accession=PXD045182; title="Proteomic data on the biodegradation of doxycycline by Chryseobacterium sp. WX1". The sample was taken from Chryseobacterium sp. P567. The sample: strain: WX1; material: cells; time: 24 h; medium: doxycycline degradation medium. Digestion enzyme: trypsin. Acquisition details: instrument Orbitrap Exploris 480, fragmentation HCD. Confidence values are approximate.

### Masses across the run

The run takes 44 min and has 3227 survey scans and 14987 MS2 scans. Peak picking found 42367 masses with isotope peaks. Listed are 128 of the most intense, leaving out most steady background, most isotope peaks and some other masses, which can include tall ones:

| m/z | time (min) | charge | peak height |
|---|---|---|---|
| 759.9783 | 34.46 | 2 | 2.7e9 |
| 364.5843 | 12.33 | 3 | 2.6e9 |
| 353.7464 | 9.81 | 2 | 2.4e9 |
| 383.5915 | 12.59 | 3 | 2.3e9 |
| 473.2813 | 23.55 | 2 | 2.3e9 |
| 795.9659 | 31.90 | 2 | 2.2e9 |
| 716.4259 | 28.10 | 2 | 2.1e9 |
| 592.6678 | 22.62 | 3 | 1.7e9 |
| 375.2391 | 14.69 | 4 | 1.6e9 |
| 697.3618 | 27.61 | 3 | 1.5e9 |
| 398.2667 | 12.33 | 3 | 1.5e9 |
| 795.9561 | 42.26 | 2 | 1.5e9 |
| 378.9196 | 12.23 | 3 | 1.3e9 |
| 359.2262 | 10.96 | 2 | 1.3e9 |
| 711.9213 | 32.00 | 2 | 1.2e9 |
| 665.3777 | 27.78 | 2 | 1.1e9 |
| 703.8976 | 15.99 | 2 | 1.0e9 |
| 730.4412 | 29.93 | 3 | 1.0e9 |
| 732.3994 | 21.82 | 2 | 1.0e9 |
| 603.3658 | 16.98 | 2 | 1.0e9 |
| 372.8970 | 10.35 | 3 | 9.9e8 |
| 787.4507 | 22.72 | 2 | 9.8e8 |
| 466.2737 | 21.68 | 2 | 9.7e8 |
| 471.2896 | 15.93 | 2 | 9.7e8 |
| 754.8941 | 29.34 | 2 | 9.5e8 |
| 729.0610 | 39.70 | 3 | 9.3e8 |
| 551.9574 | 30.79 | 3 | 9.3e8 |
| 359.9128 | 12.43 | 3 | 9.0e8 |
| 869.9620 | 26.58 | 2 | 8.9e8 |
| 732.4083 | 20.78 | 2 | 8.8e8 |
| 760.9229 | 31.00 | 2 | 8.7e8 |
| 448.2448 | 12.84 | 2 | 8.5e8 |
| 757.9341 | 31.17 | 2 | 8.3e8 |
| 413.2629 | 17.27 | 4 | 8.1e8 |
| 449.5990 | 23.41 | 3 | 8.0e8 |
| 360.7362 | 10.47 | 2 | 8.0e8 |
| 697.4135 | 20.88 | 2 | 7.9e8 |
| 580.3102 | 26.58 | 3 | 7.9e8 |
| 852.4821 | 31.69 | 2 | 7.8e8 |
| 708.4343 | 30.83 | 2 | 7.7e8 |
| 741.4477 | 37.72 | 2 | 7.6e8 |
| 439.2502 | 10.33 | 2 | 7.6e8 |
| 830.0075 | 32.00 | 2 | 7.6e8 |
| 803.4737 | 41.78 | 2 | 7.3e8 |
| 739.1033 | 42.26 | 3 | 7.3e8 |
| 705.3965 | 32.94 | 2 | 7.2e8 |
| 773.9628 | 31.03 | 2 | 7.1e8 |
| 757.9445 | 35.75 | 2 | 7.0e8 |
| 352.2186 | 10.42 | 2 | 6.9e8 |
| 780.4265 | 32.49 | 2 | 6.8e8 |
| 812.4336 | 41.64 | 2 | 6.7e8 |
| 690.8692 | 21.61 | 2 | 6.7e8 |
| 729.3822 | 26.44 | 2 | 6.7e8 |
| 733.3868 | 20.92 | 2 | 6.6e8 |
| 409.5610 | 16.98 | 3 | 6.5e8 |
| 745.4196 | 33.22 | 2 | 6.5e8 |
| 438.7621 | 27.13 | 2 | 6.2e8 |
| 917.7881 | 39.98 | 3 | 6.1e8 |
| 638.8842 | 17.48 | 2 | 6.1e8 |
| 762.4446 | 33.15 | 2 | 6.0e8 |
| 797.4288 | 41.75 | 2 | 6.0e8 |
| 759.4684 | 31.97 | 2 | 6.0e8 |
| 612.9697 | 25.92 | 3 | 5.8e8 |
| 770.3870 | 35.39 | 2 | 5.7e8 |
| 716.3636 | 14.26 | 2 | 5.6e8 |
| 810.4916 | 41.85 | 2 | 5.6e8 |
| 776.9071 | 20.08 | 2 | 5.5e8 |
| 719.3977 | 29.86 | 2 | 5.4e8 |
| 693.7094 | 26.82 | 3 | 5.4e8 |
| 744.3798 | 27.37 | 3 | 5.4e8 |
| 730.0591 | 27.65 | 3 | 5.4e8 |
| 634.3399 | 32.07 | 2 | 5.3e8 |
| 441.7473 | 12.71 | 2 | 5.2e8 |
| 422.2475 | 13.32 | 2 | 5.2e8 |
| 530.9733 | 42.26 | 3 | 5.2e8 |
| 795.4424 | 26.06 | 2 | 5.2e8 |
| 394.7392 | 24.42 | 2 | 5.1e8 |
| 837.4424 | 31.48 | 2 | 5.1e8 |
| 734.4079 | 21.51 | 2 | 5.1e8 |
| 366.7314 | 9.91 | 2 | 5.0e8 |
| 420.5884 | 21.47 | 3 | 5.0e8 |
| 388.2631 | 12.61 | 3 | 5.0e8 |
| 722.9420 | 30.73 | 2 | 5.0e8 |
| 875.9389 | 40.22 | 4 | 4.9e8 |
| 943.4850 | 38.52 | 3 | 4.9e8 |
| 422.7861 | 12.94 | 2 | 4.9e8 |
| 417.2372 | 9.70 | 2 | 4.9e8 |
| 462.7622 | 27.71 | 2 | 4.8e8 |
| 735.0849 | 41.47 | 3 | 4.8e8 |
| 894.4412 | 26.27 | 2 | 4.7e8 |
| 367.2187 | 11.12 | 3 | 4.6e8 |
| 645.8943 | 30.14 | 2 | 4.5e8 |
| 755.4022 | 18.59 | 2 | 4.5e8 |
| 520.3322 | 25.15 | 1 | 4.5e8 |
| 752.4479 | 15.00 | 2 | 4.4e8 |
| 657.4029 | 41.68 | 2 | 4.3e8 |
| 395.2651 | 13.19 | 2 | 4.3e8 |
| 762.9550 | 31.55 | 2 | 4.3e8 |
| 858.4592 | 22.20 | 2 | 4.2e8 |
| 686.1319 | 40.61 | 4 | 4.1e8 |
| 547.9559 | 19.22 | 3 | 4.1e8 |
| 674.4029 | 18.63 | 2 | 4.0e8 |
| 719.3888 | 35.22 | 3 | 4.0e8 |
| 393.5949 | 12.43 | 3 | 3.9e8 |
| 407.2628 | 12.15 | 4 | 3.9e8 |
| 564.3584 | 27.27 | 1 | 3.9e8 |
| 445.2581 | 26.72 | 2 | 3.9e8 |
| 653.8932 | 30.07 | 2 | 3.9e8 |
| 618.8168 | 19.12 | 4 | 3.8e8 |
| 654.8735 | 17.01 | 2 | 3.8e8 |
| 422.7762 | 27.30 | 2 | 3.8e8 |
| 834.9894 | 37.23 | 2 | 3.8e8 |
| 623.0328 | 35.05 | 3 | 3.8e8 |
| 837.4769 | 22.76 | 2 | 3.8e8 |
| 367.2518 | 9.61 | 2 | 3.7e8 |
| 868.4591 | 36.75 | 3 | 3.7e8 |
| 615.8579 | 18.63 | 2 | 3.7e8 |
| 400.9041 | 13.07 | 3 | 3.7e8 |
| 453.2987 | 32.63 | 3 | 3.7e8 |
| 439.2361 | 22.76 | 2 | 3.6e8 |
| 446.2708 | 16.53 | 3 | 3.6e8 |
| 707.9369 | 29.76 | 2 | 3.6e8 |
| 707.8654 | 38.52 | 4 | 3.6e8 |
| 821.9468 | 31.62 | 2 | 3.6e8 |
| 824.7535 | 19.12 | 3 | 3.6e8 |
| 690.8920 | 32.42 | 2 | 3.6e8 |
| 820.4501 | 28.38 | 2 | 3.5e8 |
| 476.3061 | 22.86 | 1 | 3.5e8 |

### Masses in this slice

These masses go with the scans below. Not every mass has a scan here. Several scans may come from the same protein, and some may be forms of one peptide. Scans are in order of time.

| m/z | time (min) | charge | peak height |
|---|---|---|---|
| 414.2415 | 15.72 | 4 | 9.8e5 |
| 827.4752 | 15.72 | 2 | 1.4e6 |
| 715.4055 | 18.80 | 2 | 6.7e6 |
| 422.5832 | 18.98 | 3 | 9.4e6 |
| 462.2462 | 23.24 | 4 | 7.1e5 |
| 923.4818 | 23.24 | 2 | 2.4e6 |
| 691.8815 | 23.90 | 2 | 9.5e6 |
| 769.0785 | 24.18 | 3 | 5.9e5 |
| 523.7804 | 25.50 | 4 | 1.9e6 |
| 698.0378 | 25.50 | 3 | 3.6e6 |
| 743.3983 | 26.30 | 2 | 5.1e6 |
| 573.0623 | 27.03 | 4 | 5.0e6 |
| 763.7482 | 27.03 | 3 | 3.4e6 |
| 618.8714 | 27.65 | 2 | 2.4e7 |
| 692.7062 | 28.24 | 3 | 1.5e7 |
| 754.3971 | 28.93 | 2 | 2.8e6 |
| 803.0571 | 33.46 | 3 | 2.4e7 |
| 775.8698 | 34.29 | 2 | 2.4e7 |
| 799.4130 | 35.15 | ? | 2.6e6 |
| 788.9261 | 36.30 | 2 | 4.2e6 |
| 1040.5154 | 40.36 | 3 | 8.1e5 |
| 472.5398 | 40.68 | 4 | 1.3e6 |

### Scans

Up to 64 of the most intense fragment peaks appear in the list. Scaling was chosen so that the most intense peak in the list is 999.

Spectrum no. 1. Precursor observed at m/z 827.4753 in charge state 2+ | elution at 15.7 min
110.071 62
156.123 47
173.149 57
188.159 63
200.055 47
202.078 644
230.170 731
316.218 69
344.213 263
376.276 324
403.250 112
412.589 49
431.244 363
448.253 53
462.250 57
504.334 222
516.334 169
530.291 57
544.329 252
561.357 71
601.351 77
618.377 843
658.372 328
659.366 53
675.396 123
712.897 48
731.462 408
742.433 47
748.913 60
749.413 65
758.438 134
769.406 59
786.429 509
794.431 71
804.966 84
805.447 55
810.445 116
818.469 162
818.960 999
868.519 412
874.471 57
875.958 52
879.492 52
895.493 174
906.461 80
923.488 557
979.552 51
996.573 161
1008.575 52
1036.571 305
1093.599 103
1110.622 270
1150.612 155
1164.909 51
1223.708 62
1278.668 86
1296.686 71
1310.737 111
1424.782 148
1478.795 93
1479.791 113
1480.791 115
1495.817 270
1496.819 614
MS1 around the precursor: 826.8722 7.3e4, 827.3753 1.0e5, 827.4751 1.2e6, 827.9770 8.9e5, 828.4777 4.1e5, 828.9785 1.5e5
Identified fragments: 376.276 y1, 504.334 y2, 618.377 y3, 731.462 y4, 868.519 y5, 996.573 y6, 1110.622 y7, 1223.708 y8, 1310.737 y9, 344.213 b1, 431.244 b2, 544.329 b3, 658.372 b4, 786.429 b5, 923.488 b6, 462.250 b6++, 1036.571 b7, 1150.612 b8, 1278.668 b9, 601.351 y3-NH3, 979.552 y6-NH3, 1093.599 y7-NH3, 769.406 b5-NH3, 906.461 b6-NH3, 316.218 a1, 403.250 a2, 516.334 a3, 758.438 a5, 895.493 a6, 1008.575 a7, 818.469 p-H2O++, 818.960 p-NH3++, 110.071 Imm-H, 230.170 intact tag
Suggested sequence: (tmt)-NSINQHINQK(tmt)
Confidence: almost certain, 99%
Other contenders: none
From: NAD(P)H-dependent oxidoreductase (EU348_17535, A0A411DRC6, Chryseobacterium indologenes)

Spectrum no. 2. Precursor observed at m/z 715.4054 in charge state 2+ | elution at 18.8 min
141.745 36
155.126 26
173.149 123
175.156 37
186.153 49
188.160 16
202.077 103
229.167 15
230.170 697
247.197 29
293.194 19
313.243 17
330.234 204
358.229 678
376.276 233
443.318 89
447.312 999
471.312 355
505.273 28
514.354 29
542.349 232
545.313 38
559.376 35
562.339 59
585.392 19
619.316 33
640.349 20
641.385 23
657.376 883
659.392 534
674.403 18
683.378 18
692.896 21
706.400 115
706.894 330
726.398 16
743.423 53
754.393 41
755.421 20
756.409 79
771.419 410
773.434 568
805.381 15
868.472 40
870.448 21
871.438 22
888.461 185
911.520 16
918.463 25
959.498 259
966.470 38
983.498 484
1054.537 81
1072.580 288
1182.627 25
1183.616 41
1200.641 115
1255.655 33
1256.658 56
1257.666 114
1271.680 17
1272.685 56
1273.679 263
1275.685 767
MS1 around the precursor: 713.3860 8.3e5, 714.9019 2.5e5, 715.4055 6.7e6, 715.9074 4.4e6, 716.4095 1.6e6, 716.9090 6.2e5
Identified fragments: 376.276 y1, 447.312 y2, 562.339 y3, 659.392 y4, 773.434 y5, 888.461 y6, 959.498 y7, 1072.580 y8, 358.229 b1, 471.312 b2, 542.349 b3, 657.376 b4, 771.419 b5, 868.472 b6, 983.498 b7, 1054.537 b8, 545.313 y3-NH3, 641.385 y4-H2O, 755.421 y5-H2O, 756.409 y5-NH3, 870.448 y6-H2O, 871.438 y6-NH3, 640.349 b4-NH3, 754.393 b5-NH3, 966.470 b7-NH3, 330.234 a1, 443.318 a2, 514.354 a3, 743.423 a5, 706.400 p-H2O++, 706.894 p-NH3++, 230.170 intact tag
Suggested sequence: (tmt)-QLADNPDAK(tmt)
Confidence: almost certain, 99%
Other contenders: none
From: Quinolinate synthase (nadA, A0A3G5Z0E3, Chryseobacterium indologenes)

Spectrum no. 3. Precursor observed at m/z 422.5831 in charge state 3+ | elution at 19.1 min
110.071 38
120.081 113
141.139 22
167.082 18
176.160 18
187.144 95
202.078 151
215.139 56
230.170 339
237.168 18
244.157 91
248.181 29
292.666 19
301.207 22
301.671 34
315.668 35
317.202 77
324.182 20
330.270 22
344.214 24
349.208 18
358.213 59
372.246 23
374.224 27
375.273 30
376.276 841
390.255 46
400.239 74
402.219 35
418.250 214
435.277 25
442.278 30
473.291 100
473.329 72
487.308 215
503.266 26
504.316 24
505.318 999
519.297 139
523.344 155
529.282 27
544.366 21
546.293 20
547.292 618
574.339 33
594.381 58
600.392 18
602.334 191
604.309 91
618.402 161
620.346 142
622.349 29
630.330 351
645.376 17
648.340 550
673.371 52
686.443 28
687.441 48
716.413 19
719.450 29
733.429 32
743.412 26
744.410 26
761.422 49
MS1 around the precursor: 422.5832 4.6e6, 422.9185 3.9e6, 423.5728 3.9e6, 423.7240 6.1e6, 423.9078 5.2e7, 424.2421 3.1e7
Identified fragments: 376.276 y1, 505.318 y2, 618.402 y3, 719.450 y4, 317.202 b1, 418.250 b2, 547.292 b3, 648.340 b4, 761.422 b5, 487.308 y2-H2O, 244.157 y2-H2O++, 600.392 y3-H2O, 400.239 b2-H2O, 529.282 b3-H2O, 630.330 b4-H2O, 743.412 b5-H2O, 390.255 a2, 519.297 a3, 620.346 a4, 733.429 a5, 187.144 internal-TL-CO, 215.139 internal-TL, 230.170 intact tag
Suggested sequence: (tmt)-STETLEK(tmt)
Confidence: almost certain, 99%
Other contenders: none
From: Quinolinate synthase (nadA, A0A3G5Z0E3, Chryseobacterium indologenes)

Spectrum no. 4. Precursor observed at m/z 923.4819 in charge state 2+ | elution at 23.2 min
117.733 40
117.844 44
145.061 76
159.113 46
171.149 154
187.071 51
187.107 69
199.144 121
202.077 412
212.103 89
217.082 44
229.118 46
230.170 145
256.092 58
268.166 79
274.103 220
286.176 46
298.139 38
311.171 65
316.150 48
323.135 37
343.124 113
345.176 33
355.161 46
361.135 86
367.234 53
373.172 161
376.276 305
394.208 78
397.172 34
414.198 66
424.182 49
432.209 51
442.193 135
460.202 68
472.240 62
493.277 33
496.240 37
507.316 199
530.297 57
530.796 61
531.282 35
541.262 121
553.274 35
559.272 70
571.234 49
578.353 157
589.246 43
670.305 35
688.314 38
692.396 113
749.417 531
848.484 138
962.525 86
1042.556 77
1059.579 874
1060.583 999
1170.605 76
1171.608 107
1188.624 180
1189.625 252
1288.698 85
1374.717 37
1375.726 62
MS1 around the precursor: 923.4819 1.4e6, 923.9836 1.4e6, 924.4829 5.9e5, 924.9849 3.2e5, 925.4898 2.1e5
Identified fragments: 376.276 y1, 507.316 y2, 578.353 y3, 692.396 y4, 749.417 y5, 848.484 y6, 962.525 y7, 1059.579 y8, 530.297 y8++, 1188.624 y9, 1374.717 y11, 199.144 b2, 286.176 b3, 472.240 b5, 559.272 b6, 1042.556 y8-NH3, 1170.605 y9-H2O, 1171.608 y9-NH3, 268.166 b3-H2O, 541.262 b6-H2O, 171.149 a2, 145.061 internal-SG, 159.113 internal-VS-CO, 187.071 internal-GE, 187.107 internal-VS, 212.103 internal-PN, 217.082 internal-ES, 229.118 internal-VE, 256.092 internal-SGE-H2O, 274.103 internal-SGE, 298.139 internal-ESV-H2O, 311.171 internal-PNV, 316.150 internal-ESV, 361.135 internal-SGES, 373.172 internal-VSGE, 553.274 internal-PNVGNA, 230.170 intact tag, 530.796 y8++ iso1, 1060.583 y8 iso1, 1189.625 y9 iso1, 1375.726 y11 iso1
Suggested sequence: VVSGESVEPNVGNAMK(tmt)
Confidence: almost certain, 99%
Other contenders: none
From: Large ribosomal subunit protein uL2 (rplB, A0A1N7MVM2, Chryseobacterium gambrini)

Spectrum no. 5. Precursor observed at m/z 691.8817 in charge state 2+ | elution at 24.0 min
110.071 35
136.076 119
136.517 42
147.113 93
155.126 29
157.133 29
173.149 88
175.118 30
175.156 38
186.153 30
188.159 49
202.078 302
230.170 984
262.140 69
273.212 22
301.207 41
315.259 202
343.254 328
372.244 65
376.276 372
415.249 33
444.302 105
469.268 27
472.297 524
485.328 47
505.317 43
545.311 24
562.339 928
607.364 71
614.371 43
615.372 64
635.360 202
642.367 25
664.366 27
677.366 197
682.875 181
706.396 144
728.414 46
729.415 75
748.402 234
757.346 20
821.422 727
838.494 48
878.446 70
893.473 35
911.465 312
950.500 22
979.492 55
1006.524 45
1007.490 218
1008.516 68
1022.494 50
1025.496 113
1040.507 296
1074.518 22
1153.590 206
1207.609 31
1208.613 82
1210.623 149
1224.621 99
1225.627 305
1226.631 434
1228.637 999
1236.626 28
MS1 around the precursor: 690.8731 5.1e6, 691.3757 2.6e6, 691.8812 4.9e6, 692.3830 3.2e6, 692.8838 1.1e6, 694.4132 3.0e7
Identified fragments: 376.276 y1, 505.317 y2, 562.339 y3, 677.366 y4, 748.402 y5, 911.465 y6, 1040.507 y7, 343.254 b1, 472.297 b2, 635.360 b3, 706.396 b4, 821.422 b5, 878.446 b6, 1007.490 b7, 545.311 y3-NH3, 1022.494 y7-H2O, 315.259 a1, 444.302 a2, 607.364 a3, 979.492 a7, 682.875 p-H2O++, 136.076 Imm-Y, 230.170 intact tag
Suggested sequence: (tmt)-LEYADGEK(tmt)
Confidence: almost certain, 99%
Other contenders: none
From: Large ribosomal subunit protein uL2 (rplB, A0A1N7MVM2, Chryseobacterium gambrini)

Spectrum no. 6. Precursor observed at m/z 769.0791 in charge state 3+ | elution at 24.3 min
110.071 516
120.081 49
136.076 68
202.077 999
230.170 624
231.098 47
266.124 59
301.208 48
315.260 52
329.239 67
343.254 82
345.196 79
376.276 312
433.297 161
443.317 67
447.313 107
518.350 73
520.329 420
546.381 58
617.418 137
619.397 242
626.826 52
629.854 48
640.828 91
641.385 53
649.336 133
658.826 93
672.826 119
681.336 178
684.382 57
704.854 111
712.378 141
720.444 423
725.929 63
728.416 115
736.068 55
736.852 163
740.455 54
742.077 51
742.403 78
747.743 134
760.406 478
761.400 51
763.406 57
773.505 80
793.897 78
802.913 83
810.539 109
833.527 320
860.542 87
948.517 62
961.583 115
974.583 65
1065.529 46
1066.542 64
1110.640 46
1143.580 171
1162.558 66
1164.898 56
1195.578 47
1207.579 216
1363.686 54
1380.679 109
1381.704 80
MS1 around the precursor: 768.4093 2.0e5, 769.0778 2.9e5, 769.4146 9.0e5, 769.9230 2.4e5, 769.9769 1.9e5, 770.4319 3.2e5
Identified fragments: 376.276 y1, 433.297 y2, 520.329 y3, 619.397 y4, 720.444 y5, 833.527 y6, 961.583 y7, 301.208 b1, 1207.579 b10, 672.826 b11++, 736.852 b12++, 641.385 b5-CH4SO, 1143.580 b10-CH4SO, 747.743 p-CH4SO+++, 763.406 p-NH3+++, 110.071 Imm-H, 230.170 intact tag
Suggested sequence: (tmt)-AM(ox)IGSVSNSDHQLTVSGK(tmt)
Confidence: almost certain, 99%
Other contenders: none
From: Large ribosomal subunit protein uL2 (rplB, A0A1N7MVM2, Chryseobacterium gambrini)

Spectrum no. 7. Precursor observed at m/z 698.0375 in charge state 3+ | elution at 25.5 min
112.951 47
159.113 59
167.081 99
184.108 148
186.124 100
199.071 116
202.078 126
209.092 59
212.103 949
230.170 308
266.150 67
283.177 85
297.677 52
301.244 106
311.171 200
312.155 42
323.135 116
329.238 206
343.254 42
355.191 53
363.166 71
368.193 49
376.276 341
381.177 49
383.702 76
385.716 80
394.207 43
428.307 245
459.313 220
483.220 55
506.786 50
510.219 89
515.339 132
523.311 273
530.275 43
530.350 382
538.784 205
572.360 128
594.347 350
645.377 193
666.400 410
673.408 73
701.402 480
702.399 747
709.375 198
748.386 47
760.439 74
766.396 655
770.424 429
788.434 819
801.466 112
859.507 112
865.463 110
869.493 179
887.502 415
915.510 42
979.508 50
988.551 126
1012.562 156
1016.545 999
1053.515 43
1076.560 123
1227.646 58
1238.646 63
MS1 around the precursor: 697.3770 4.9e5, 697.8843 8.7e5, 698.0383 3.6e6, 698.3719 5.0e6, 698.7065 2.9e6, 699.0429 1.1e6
Identified fragments: 376.276 y1, 523.311 y2, 594.347 y3, 297.677 y3++, 709.375 y4, 355.191 y4++, 766.396 y5, 383.702 y5++, 865.463 y6, 979.508 y7, 1076.560 y8, 538.784 y8++, 329.238 b1, 428.307 b2, 515.339 b3, 572.360 b4, 701.402 b5, 788.434 b6, 887.502 b7, 1016.545 b8, 1227.646 b10, 459.313 y2-CH4SO, 530.350 y3-CH4SO, 645.377 y4-CH4SO, 702.399 y5-CH4SO, 801.466 y6-CH4SO, 915.510 y7-CH4SO, 1012.562 y8-CH4SO, 506.786 y8-CH4SO++, 530.275 y8-NH3++, 770.424 b6-H2O, 869.493 b7-H2O, 301.244 a1, 673.408 a5, 760.439 a6, 859.507 a7, 988.551 a8, 184.108 internal-PN-CO, 212.103 internal-PN, 311.171 internal-PNV, 368.193 internal-PNVG, 483.220 internal-PNVGN(deam), 230.170 intact tag
Suggested sequence: (tmt)-VVSGESVEPNVGN(deam)AM(ox)K(tmt)
Confidence: almost certain, 99%
Other contenders: none
From: Large ribosomal subunit protein uL2 (rplB, A0A1N7MVM2, Chryseobacterium gambrini)

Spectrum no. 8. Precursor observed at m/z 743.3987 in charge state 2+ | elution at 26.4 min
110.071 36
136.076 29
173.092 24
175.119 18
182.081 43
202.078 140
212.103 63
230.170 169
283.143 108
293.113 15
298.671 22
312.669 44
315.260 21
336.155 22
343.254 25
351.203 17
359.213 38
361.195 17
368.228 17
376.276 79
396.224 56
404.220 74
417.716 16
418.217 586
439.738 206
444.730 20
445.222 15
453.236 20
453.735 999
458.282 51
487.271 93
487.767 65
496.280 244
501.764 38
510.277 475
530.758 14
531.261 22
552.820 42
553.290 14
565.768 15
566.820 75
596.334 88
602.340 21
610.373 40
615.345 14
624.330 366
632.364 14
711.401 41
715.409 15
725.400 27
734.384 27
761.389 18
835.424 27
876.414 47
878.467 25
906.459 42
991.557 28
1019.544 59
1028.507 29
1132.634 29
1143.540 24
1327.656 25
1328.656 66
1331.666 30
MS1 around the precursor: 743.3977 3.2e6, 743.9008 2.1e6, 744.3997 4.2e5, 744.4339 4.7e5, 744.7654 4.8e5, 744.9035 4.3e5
Identified fragments: 182.081 y1, 359.213 b1, 487.271 b2, 624.330 b3, 835.424 b5, 418.217 b5++, 906.459 b6, 453.735 b6++, 1019.544 b7, 510.277 b7++, 1132.634 b8, 566.820 b8++, 602.340 b9++, 336.155 y3-H2O, 444.730 b6-H2O++, 445.222 b6-NH3++, 501.764 b7-NH3++, 596.334 a3, 878.467 a6, 991.557 a7, 173.092 internal-AT, 212.103 internal-PN, 283.143 internal-PNA, 396.224 internal-PNAL, 110.071 Imm-H, 136.076 Imm-Y, 230.170 intact tag
Suggested sequence: (tmt)-EQHPNALIATY
Confidence: almost certain, 99%
Other contenders: none
From: Quinolinate synthase (nadA, A0A3G5Z0E3, Chryseobacterium indologenes)

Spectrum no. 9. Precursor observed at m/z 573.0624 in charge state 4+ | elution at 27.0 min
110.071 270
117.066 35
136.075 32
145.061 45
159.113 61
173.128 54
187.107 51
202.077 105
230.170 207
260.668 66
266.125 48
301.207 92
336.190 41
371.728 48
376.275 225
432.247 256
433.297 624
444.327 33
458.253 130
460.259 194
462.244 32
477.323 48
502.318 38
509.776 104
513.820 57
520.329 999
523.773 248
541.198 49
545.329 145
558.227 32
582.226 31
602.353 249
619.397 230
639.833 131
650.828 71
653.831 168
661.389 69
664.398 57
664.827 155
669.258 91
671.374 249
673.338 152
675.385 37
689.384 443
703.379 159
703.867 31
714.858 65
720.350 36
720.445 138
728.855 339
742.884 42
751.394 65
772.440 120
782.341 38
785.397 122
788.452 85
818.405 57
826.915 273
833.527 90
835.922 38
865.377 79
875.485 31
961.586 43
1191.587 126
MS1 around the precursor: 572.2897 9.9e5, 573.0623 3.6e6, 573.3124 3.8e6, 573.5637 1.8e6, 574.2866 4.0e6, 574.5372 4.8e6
Against scan 6, this peptide measures about 15.99 Da lighter. Recurring here: scan 6's b1, y1, y2, y3, y4, y5, y6 and y7. Shifted by that mass, divided by the ion's charge: that scan's b10 to 1191.587, b11++ to 664.827, b12++ to 728.855.
Identified fragments: 376.275 y1, 433.297 y2, 520.329 y3, 260.668 y3++, 619.397 y4, 720.445 y5, 833.527 y6, 961.586 y7, 751.394 y12++, 301.207 b1, 432.247 b2, 545.329 b3, 602.353 b4, 689.384 b5, 788.452 b6, 875.485 b7, 1191.587 b10, 664.827 b11++, 728.855 b12++, 785.397 b13++, 835.922 b14++, 502.318 y3-H2O, 742.884 y12-NH3++, 671.374 b5-H2O, 826.915 b14-H2O++, 661.389 a5, 117.066 internal-GS-CO, 145.061 internal-GS, 159.113 internal-SV-CO, 187.107 internal-SV, 266.125 internal-HQ, 110.071 Imm-H, 230.170 intact tag
Suggested sequence: (tmt)-AMIGSVSNSDHQLTVSGK(tmt)
Confidence: almost certain, 99%
Other contenders: none
From: Large ribosomal subunit protein uL2 (rplB, A0A1N7MVM2, Chryseobacterium gambrini)

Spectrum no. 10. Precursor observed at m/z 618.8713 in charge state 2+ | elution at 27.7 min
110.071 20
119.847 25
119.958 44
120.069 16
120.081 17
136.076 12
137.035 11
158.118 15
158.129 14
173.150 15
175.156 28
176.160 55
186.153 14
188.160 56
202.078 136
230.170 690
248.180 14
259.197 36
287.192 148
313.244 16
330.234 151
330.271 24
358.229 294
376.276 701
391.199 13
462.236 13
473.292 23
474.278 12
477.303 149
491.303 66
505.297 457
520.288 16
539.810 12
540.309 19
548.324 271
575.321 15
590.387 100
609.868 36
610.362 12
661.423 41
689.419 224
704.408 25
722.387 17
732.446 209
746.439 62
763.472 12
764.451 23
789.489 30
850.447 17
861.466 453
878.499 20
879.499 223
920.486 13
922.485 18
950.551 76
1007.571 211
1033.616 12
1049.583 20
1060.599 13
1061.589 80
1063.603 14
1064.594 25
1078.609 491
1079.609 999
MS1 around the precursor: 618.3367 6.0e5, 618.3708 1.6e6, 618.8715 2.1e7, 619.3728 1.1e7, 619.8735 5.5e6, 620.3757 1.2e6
Identified fragments: 376.276 y1, 491.303 y2, 548.324 y3, 732.446 y5, 950.551 y7, 287.192 b1, 358.229 b2, 505.297 b3, 689.419 b5, 746.439 b6, 861.466 b7, 473.292 y2-H2O, 474.278 y2-NH3, 259.197 a1, 330.234 a2, 477.303 a3, 661.423 a5, 609.868 p-H2O++, 610.362 p-NH3++, 120.081 Imm-F, 230.170 intact tag
Suggested sequence: (tmt)-GAFLAGDK(tmt)
Confidence: more likely than not, 80%
Other contenders: (tmt)-GAFIAGDK(tmt) - less likely, 15%
The I/L forms fit the peaks equally well.
From: Pyridoxal phosphate-dependent aminotransferase family protein (EU348_11290, A0A411DMY8, Chryseobacterium indologenes)

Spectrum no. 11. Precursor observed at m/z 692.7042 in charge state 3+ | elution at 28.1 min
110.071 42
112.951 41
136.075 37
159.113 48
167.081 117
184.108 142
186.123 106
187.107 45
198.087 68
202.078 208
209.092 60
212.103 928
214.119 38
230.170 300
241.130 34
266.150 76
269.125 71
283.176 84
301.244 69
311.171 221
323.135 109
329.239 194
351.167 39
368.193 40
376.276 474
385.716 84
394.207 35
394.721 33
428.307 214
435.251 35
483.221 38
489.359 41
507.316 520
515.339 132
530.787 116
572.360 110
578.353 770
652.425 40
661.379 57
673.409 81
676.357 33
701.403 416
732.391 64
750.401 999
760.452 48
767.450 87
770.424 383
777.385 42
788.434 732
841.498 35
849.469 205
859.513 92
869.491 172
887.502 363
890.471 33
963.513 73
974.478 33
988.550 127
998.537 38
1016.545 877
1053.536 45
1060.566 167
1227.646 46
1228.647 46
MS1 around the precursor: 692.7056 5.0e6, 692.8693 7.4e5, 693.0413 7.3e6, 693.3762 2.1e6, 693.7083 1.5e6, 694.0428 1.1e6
Relative to scan 7, the neutral mass is about 16.00 Da lighter. Shared peaks include that scan's b3, b4, b5, b6, b7, b8, b10 and y1. Moved by the same mass: that scan's y2 to 507.316, y3 to 578.353, y5 to 750.401, y6 to 849.469, y7 to 963.513.
Identified fragments: 376.276 y1, 507.316 y2, 578.353 y3, 750.401 y5, 849.469 y6, 963.513 y7, 1060.566 y8, 530.787 y8++, 329.239 b1, 428.307 b2, 515.339 b3, 572.360 b4, 701.403 b5, 788.434 b6, 887.502 b7, 1016.545 b8, 1227.646 b10, 676.357 y4-NH3, 770.424 b6-H2O, 869.491 b7-H2O, 998.537 b8-H2O, 301.244 a1, 673.409 a5, 859.513 a7, 988.550 a8, 159.113 internal-VS-CO, 184.108 internal-PN-CO, 186.123 internal-NV-CO, 187.107 internal-VS, 212.103 internal-PN, 214.119 internal-NV, 311.171 internal-PNV, 368.193 internal-PNVG, 483.221 internal-PNVGN(deam), 230.170 intact tag, 1228.647 b10 iso1
Suggested sequence: (tmt)-VVSGESVEPNVGN(deam)AMK(tmt)
Confidence: almost certain, 99%
Other contenders: none
From: Large ribosomal subunit protein uL2 (rplB, A0A1N7MVM2, Chryseobacterium gambrini)

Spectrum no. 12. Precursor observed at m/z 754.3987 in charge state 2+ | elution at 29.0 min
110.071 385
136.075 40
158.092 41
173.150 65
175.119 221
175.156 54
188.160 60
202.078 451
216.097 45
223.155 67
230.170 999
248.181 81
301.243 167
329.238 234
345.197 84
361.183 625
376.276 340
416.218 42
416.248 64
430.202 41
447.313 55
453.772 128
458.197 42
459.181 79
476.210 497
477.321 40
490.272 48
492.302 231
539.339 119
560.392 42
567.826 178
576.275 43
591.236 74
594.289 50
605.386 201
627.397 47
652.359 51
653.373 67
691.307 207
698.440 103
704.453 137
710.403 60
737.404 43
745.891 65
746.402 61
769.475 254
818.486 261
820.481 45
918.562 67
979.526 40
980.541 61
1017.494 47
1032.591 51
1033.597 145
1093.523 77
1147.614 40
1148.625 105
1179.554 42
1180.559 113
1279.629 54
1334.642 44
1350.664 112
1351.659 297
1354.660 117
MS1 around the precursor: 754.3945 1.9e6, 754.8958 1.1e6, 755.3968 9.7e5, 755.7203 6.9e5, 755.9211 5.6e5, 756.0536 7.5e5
Identified fragments: 175.119 y1, 361.183 y3, 476.210 y4, 591.236 y5, 1179.554 y10, 329.238 b1, 492.302 b2, 605.386 b3, 704.453 b4, 1032.591 b7, 1147.614 b8, 158.092 y1-NH3, 458.197 y4-H2O, 459.181 y4-NH3, 301.243 a1, 745.891 p-NH3++, 136.075 Imm-Y, 230.170 intact tag
Suggested sequence: (tmt)-VYIVNVN(deam)N(deam)GER
Confidence: almost certain, 99%
Other contenders: none
From: Aspartate 1-decarboxylase (panD, A0A1Z3W426, Chryseobacterium indologenes)

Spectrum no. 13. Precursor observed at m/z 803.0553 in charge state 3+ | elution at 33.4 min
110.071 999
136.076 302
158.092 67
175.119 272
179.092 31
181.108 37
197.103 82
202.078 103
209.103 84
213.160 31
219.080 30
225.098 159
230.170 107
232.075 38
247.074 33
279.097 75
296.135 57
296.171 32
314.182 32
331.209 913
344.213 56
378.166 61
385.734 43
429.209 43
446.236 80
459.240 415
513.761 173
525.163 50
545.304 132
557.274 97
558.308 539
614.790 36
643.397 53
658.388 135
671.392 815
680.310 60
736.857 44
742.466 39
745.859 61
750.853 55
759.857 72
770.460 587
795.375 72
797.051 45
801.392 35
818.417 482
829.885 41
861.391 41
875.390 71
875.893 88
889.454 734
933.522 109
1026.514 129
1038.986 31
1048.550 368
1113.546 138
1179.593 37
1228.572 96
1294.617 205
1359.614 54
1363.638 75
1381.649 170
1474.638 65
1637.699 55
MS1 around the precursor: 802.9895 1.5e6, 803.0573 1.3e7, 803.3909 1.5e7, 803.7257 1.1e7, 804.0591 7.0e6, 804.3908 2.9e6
Identified fragments: 175.119 y1, 331.209 y3, 446.236 y4, 545.304 y5, 658.388 y6, 818.417 y7, 889.454 y8, 1026.514 y9, 513.761 y9++, 1113.546 y10, 557.274 y10++, 1228.572 y11, 614.790 y11++, 1359.614 y12, 680.310 y12++, 1474.638 y13, 1637.699 y14, 344.213 b1, 459.240 b2, 558.308 b3, 671.392 b4, 770.460 b5, 933.522 b6, 1048.550 b7, 1179.593 b8, 1294.617 b9, 1381.649 b10, 759.857 b11++, 795.375 b12++, 875.390 b13++, 1038.986 b16++, 158.092 y1-NH3, 314.182 y3-NH3, 429.209 y4-NH3, 801.392 y7-NH3, 1363.638 b10-H2O, 750.853 b11-H2O++, 643.397 a4, 742.466 a5, 797.051 p-H2O+++, 181.108 internal-HA-CO, 197.103 internal-SH-CO, 209.103 internal-HA, 213.160 internal-VI, 219.080 internal-DM-CO, 225.098 internal-SH, 232.075 internal-AC(cam), 247.074 internal-DM, 279.097 internal-YD, 296.135 internal-SHA, 378.166 internal-VYD, 525.163 internal-YDMD, 110.071 Imm-H, 136.076 Imm-Y, 230.170 intact tag, 875.893 b13++ iso1
Suggested sequence: (tmt)-NDVIVYDMDSHAC(cam)IVDGVR
Confidence: almost certain, 99%
Other contenders: none
From: Pyridoxal phosphate-dependent aminotransferase family protein (EU348_11290, A0A411DMY8, Chryseobacterium indologenes)

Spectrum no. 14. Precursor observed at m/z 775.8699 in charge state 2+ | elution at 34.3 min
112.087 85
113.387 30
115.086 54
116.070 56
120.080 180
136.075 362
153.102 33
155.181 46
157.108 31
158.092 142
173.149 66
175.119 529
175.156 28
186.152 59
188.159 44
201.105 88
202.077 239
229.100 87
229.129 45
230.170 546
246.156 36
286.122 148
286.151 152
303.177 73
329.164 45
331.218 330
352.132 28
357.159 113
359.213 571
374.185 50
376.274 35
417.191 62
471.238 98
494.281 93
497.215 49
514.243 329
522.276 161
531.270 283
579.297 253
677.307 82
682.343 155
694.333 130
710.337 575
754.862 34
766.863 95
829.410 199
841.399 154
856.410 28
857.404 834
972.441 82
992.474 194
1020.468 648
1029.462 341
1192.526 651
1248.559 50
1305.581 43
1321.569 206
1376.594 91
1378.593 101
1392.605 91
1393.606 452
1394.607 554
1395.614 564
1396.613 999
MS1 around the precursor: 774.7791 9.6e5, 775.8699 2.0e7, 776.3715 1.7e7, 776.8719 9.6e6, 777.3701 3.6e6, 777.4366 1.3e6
Identified fragments: 175.119 y1, 246.156 y2, 303.177 y3, 531.270 y5, 694.333 y6, 841.399 y7, 972.441 y8, 1029.462 y9, 1192.526 y10, 359.213 b1, 522.276 b2, 579.297 b3, 710.337 b4, 857.404 b5, 1020.468 b6, 1248.559 b8, 1305.581 b9, 157.108 y1-H2O, 158.092 y1-NH3, 229.129 y2-NH3, 286.151 y3-NH3, 417.191 y4-NH3, 514.243 y5-NH3, 677.307 y6-NH3, 331.218 a1, 494.281 a2, 682.343 a4, 829.410 a5, 992.474 a6, 766.863 p-H2O++, 201.105 internal-PM-CO, 229.100 internal-PM, 286.122 internal-PMG, 352.132 internal-YGM, 357.159 internal-PMGA, 112.087 Imm-R-NH3, 120.080 Imm-F, 136.075 Imm-Y, 230.170 intact tag
Suggested sequence: (tmt)-EYGMFYPMGAR
Confidence: almost certain, 99%
Other contenders: none
From: Pyridoxal phosphate-dependent aminotransferase family protein (EU348_11290, A0A411DMY8, Chryseobacterium indologenes)

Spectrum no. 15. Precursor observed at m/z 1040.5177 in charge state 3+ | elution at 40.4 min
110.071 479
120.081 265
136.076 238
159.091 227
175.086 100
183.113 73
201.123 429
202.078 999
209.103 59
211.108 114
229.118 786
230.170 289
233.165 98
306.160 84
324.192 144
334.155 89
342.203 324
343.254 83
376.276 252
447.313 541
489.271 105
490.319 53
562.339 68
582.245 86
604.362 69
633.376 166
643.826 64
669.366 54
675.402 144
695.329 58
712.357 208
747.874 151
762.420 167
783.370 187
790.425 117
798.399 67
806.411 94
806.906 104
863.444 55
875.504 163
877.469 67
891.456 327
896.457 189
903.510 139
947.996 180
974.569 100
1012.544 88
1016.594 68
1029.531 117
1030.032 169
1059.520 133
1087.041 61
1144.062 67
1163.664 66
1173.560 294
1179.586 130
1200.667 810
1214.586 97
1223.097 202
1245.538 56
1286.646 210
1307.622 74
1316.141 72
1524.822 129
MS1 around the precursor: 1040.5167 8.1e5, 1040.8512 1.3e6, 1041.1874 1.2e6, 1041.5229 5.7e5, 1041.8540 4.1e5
Identified fragments: 376.276 y1, 447.313 y2, 562.339 y3, 633.376 y4, 762.420 y5, 875.504 y6, 974.569 y7, 1200.667 y9, 669.366 y10++, 806.411 y12++, 891.456 y14++, 947.996 y15++, 1029.531 y16++, 1087.041 y17++, 1144.062 y18++, 1223.097 y20++, 1316.141 y21++, 229.118 b2, 342.203 b3, 489.271 b4, 1214.586 y20-NH3++, 1307.622 y21-NH3++, 211.108 b2-H2O, 324.192 b3-H2O, 201.123 a2, 306.160 internal-FW-CO, 334.155 internal-FW, 110.071 Imm-H, 120.081 Imm-F, 136.076 Imm-Y, 159.091 Imm-W, 230.170 intact tag, 806.906 y12++ iso1, 1030.032 y16++ iso1
Suggested sequence: EVIFWSANDYLGLC(cam)NHPEVIEADAK(tmt)
Confidence: almost certain, 99%
Other contenders: none
From: Pyridoxal phosphate-dependent aminotransferase family protein (EU348_11290, A0A411DMY8, Chryseobacterium indologenes)

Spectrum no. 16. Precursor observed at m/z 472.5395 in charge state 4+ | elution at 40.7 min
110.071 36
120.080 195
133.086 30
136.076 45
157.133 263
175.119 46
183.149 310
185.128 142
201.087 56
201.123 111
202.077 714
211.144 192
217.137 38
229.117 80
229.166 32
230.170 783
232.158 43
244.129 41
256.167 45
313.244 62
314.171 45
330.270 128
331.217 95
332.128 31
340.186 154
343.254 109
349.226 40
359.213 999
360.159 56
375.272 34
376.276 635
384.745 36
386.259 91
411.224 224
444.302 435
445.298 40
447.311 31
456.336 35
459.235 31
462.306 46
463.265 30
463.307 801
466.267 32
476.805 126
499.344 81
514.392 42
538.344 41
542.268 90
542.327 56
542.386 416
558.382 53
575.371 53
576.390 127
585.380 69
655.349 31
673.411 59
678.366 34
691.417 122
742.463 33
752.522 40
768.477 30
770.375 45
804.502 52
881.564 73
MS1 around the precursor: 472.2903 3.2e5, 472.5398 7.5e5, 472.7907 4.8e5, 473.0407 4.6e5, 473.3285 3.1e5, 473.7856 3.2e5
Identified fragments: 376.276 y1, 463.307 y2, 232.158 y2++, 576.390 y3, 691.417 y4, 804.502 y5, 185.128 b2, 542.386 b3, 752.522 b5, 881.564 b6, 476.805 b7++, 542.327 b8++, 445.298 y2-H2O, 558.382 y3-H2O, 673.411 y4-H2O, 157.133 a2, 514.392 a3, 314.171 internal-IEA, 332.128 internal-EAM, 340.186 internal-PIE, 360.159 internal-MLD, 411.224 internal-PIEA, 655.349 internal-PIEAML, 230.170 intact tag
Suggested sequence: ALK(tmt)PIEAMLDLSK(tmt)
Confidence: almost certain, 99%
Other contenders: none
From: Quinolinate synthase (nadA, A0A3G5Z0E3, Chryseobacterium indologenes)

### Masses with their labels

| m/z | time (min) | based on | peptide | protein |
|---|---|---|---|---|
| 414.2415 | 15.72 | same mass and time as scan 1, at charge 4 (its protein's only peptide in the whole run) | (tmt)-NSINQHINQK(tmt) | NAD(P)H-dependent oxidoreductase (A0A411DRC6) (rests on one peptide) |
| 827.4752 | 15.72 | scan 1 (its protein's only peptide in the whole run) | (tmt)-NSINQHINQK(tmt) | NAD(P)H-dependent oxidoreductase (A0A411DRC6) (rests on one peptide) |
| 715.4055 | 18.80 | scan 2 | (tmt)-QLADNPDAK(tmt) | nadA |
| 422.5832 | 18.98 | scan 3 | (tmt)-STETLEK(tmt) | nadA |
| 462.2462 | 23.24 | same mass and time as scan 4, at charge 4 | VVSGESVEPNVGNAMK(tmt) | rplB |
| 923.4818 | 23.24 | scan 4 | VVSGESVEPNVGNAMK(tmt) | rplB |
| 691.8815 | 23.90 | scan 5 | (tmt)-LEYADGEK(tmt) | rplB |
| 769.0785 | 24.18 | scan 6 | (tmt)-AM(ox)IGSVSNSDHQLTVSGK(tmt) | rplB |
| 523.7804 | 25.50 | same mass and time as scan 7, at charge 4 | (tmt)-VVSGESVEPNVGN(deam)AM(ox)K(tmt) | rplB |
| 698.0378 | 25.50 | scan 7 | (tmt)-VVSGESVEPNVGN(deam)AM(ox)K(tmt) | rplB |
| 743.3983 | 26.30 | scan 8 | (tmt)-EQHPNALIATY | nadA |
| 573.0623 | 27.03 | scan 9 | (tmt)-AMIGSVSNSDHQLTVSGK(tmt) | rplB |
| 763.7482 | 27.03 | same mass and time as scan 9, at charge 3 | (tmt)-AMIGSVSNSDHQLTVSGK(tmt) | rplB |
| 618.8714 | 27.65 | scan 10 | (tmt)-GAFLAGDK(tmt) (I or L uncertain) | Pyridoxal phosphate-dependent aminotransferase family protein (A0A411DMY8) |
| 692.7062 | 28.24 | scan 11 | (tmt)-VVSGESVEPNVGN(deam)AMK(tmt) | rplB |
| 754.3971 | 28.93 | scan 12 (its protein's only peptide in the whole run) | (tmt)-VYIVNVN(deam)N(deam)GER | panD (rests on one peptide) |
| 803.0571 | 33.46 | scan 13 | (tmt)-NDVIVYDMDSHAC(cam)IVDGVR | Pyridoxal phosphate-dependent aminotransferase family protein (A0A411DMY8) |
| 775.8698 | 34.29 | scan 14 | (tmt)-EYGMFYPMGAR | Pyridoxal phosphate-dependent aminotransferase family protein (A0A411DMY8) |
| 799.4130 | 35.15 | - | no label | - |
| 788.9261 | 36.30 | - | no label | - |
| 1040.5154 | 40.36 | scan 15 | EVIFWSANDYLGLC(cam)NHPEVIEADAK(tmt) | Pyridoxal phosphate-dependent aminotransferase family protein (A0A411DMY8) |
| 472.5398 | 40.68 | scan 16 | ALK(tmt)PIEAMLDLSK(tmt) | nadA |

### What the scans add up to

- Scans 2, 3, 8 and 16: 4 peptides of Quinolinate synthase (nadA, A0A3G5Z0E3, Chryseobacterium indologenes). These scans cover residues 2-8, 128-138, 212-220 and 324-336 of its 339 residues.
- Scans 4, 5, 6, 7, 9 and 11: 3 peptides of Large ribosomal subunit protein uL2 (rplB, A0A1N7MVM2, Chryseobacterium gambrini). These scans cover residues 94-101, 116-131 and 190-207 of its 273 residues.
- Scans 10, 13, 14 and 15: 4 peptides of Pyridoxal phosphate-dependent aminotransferase family protein (EU348_11290, A0A411DMY8, Chryseobacterium indologenes). These scans cover residues 45-69, 73-83, 129-147 and 256-263 of its 424 residues.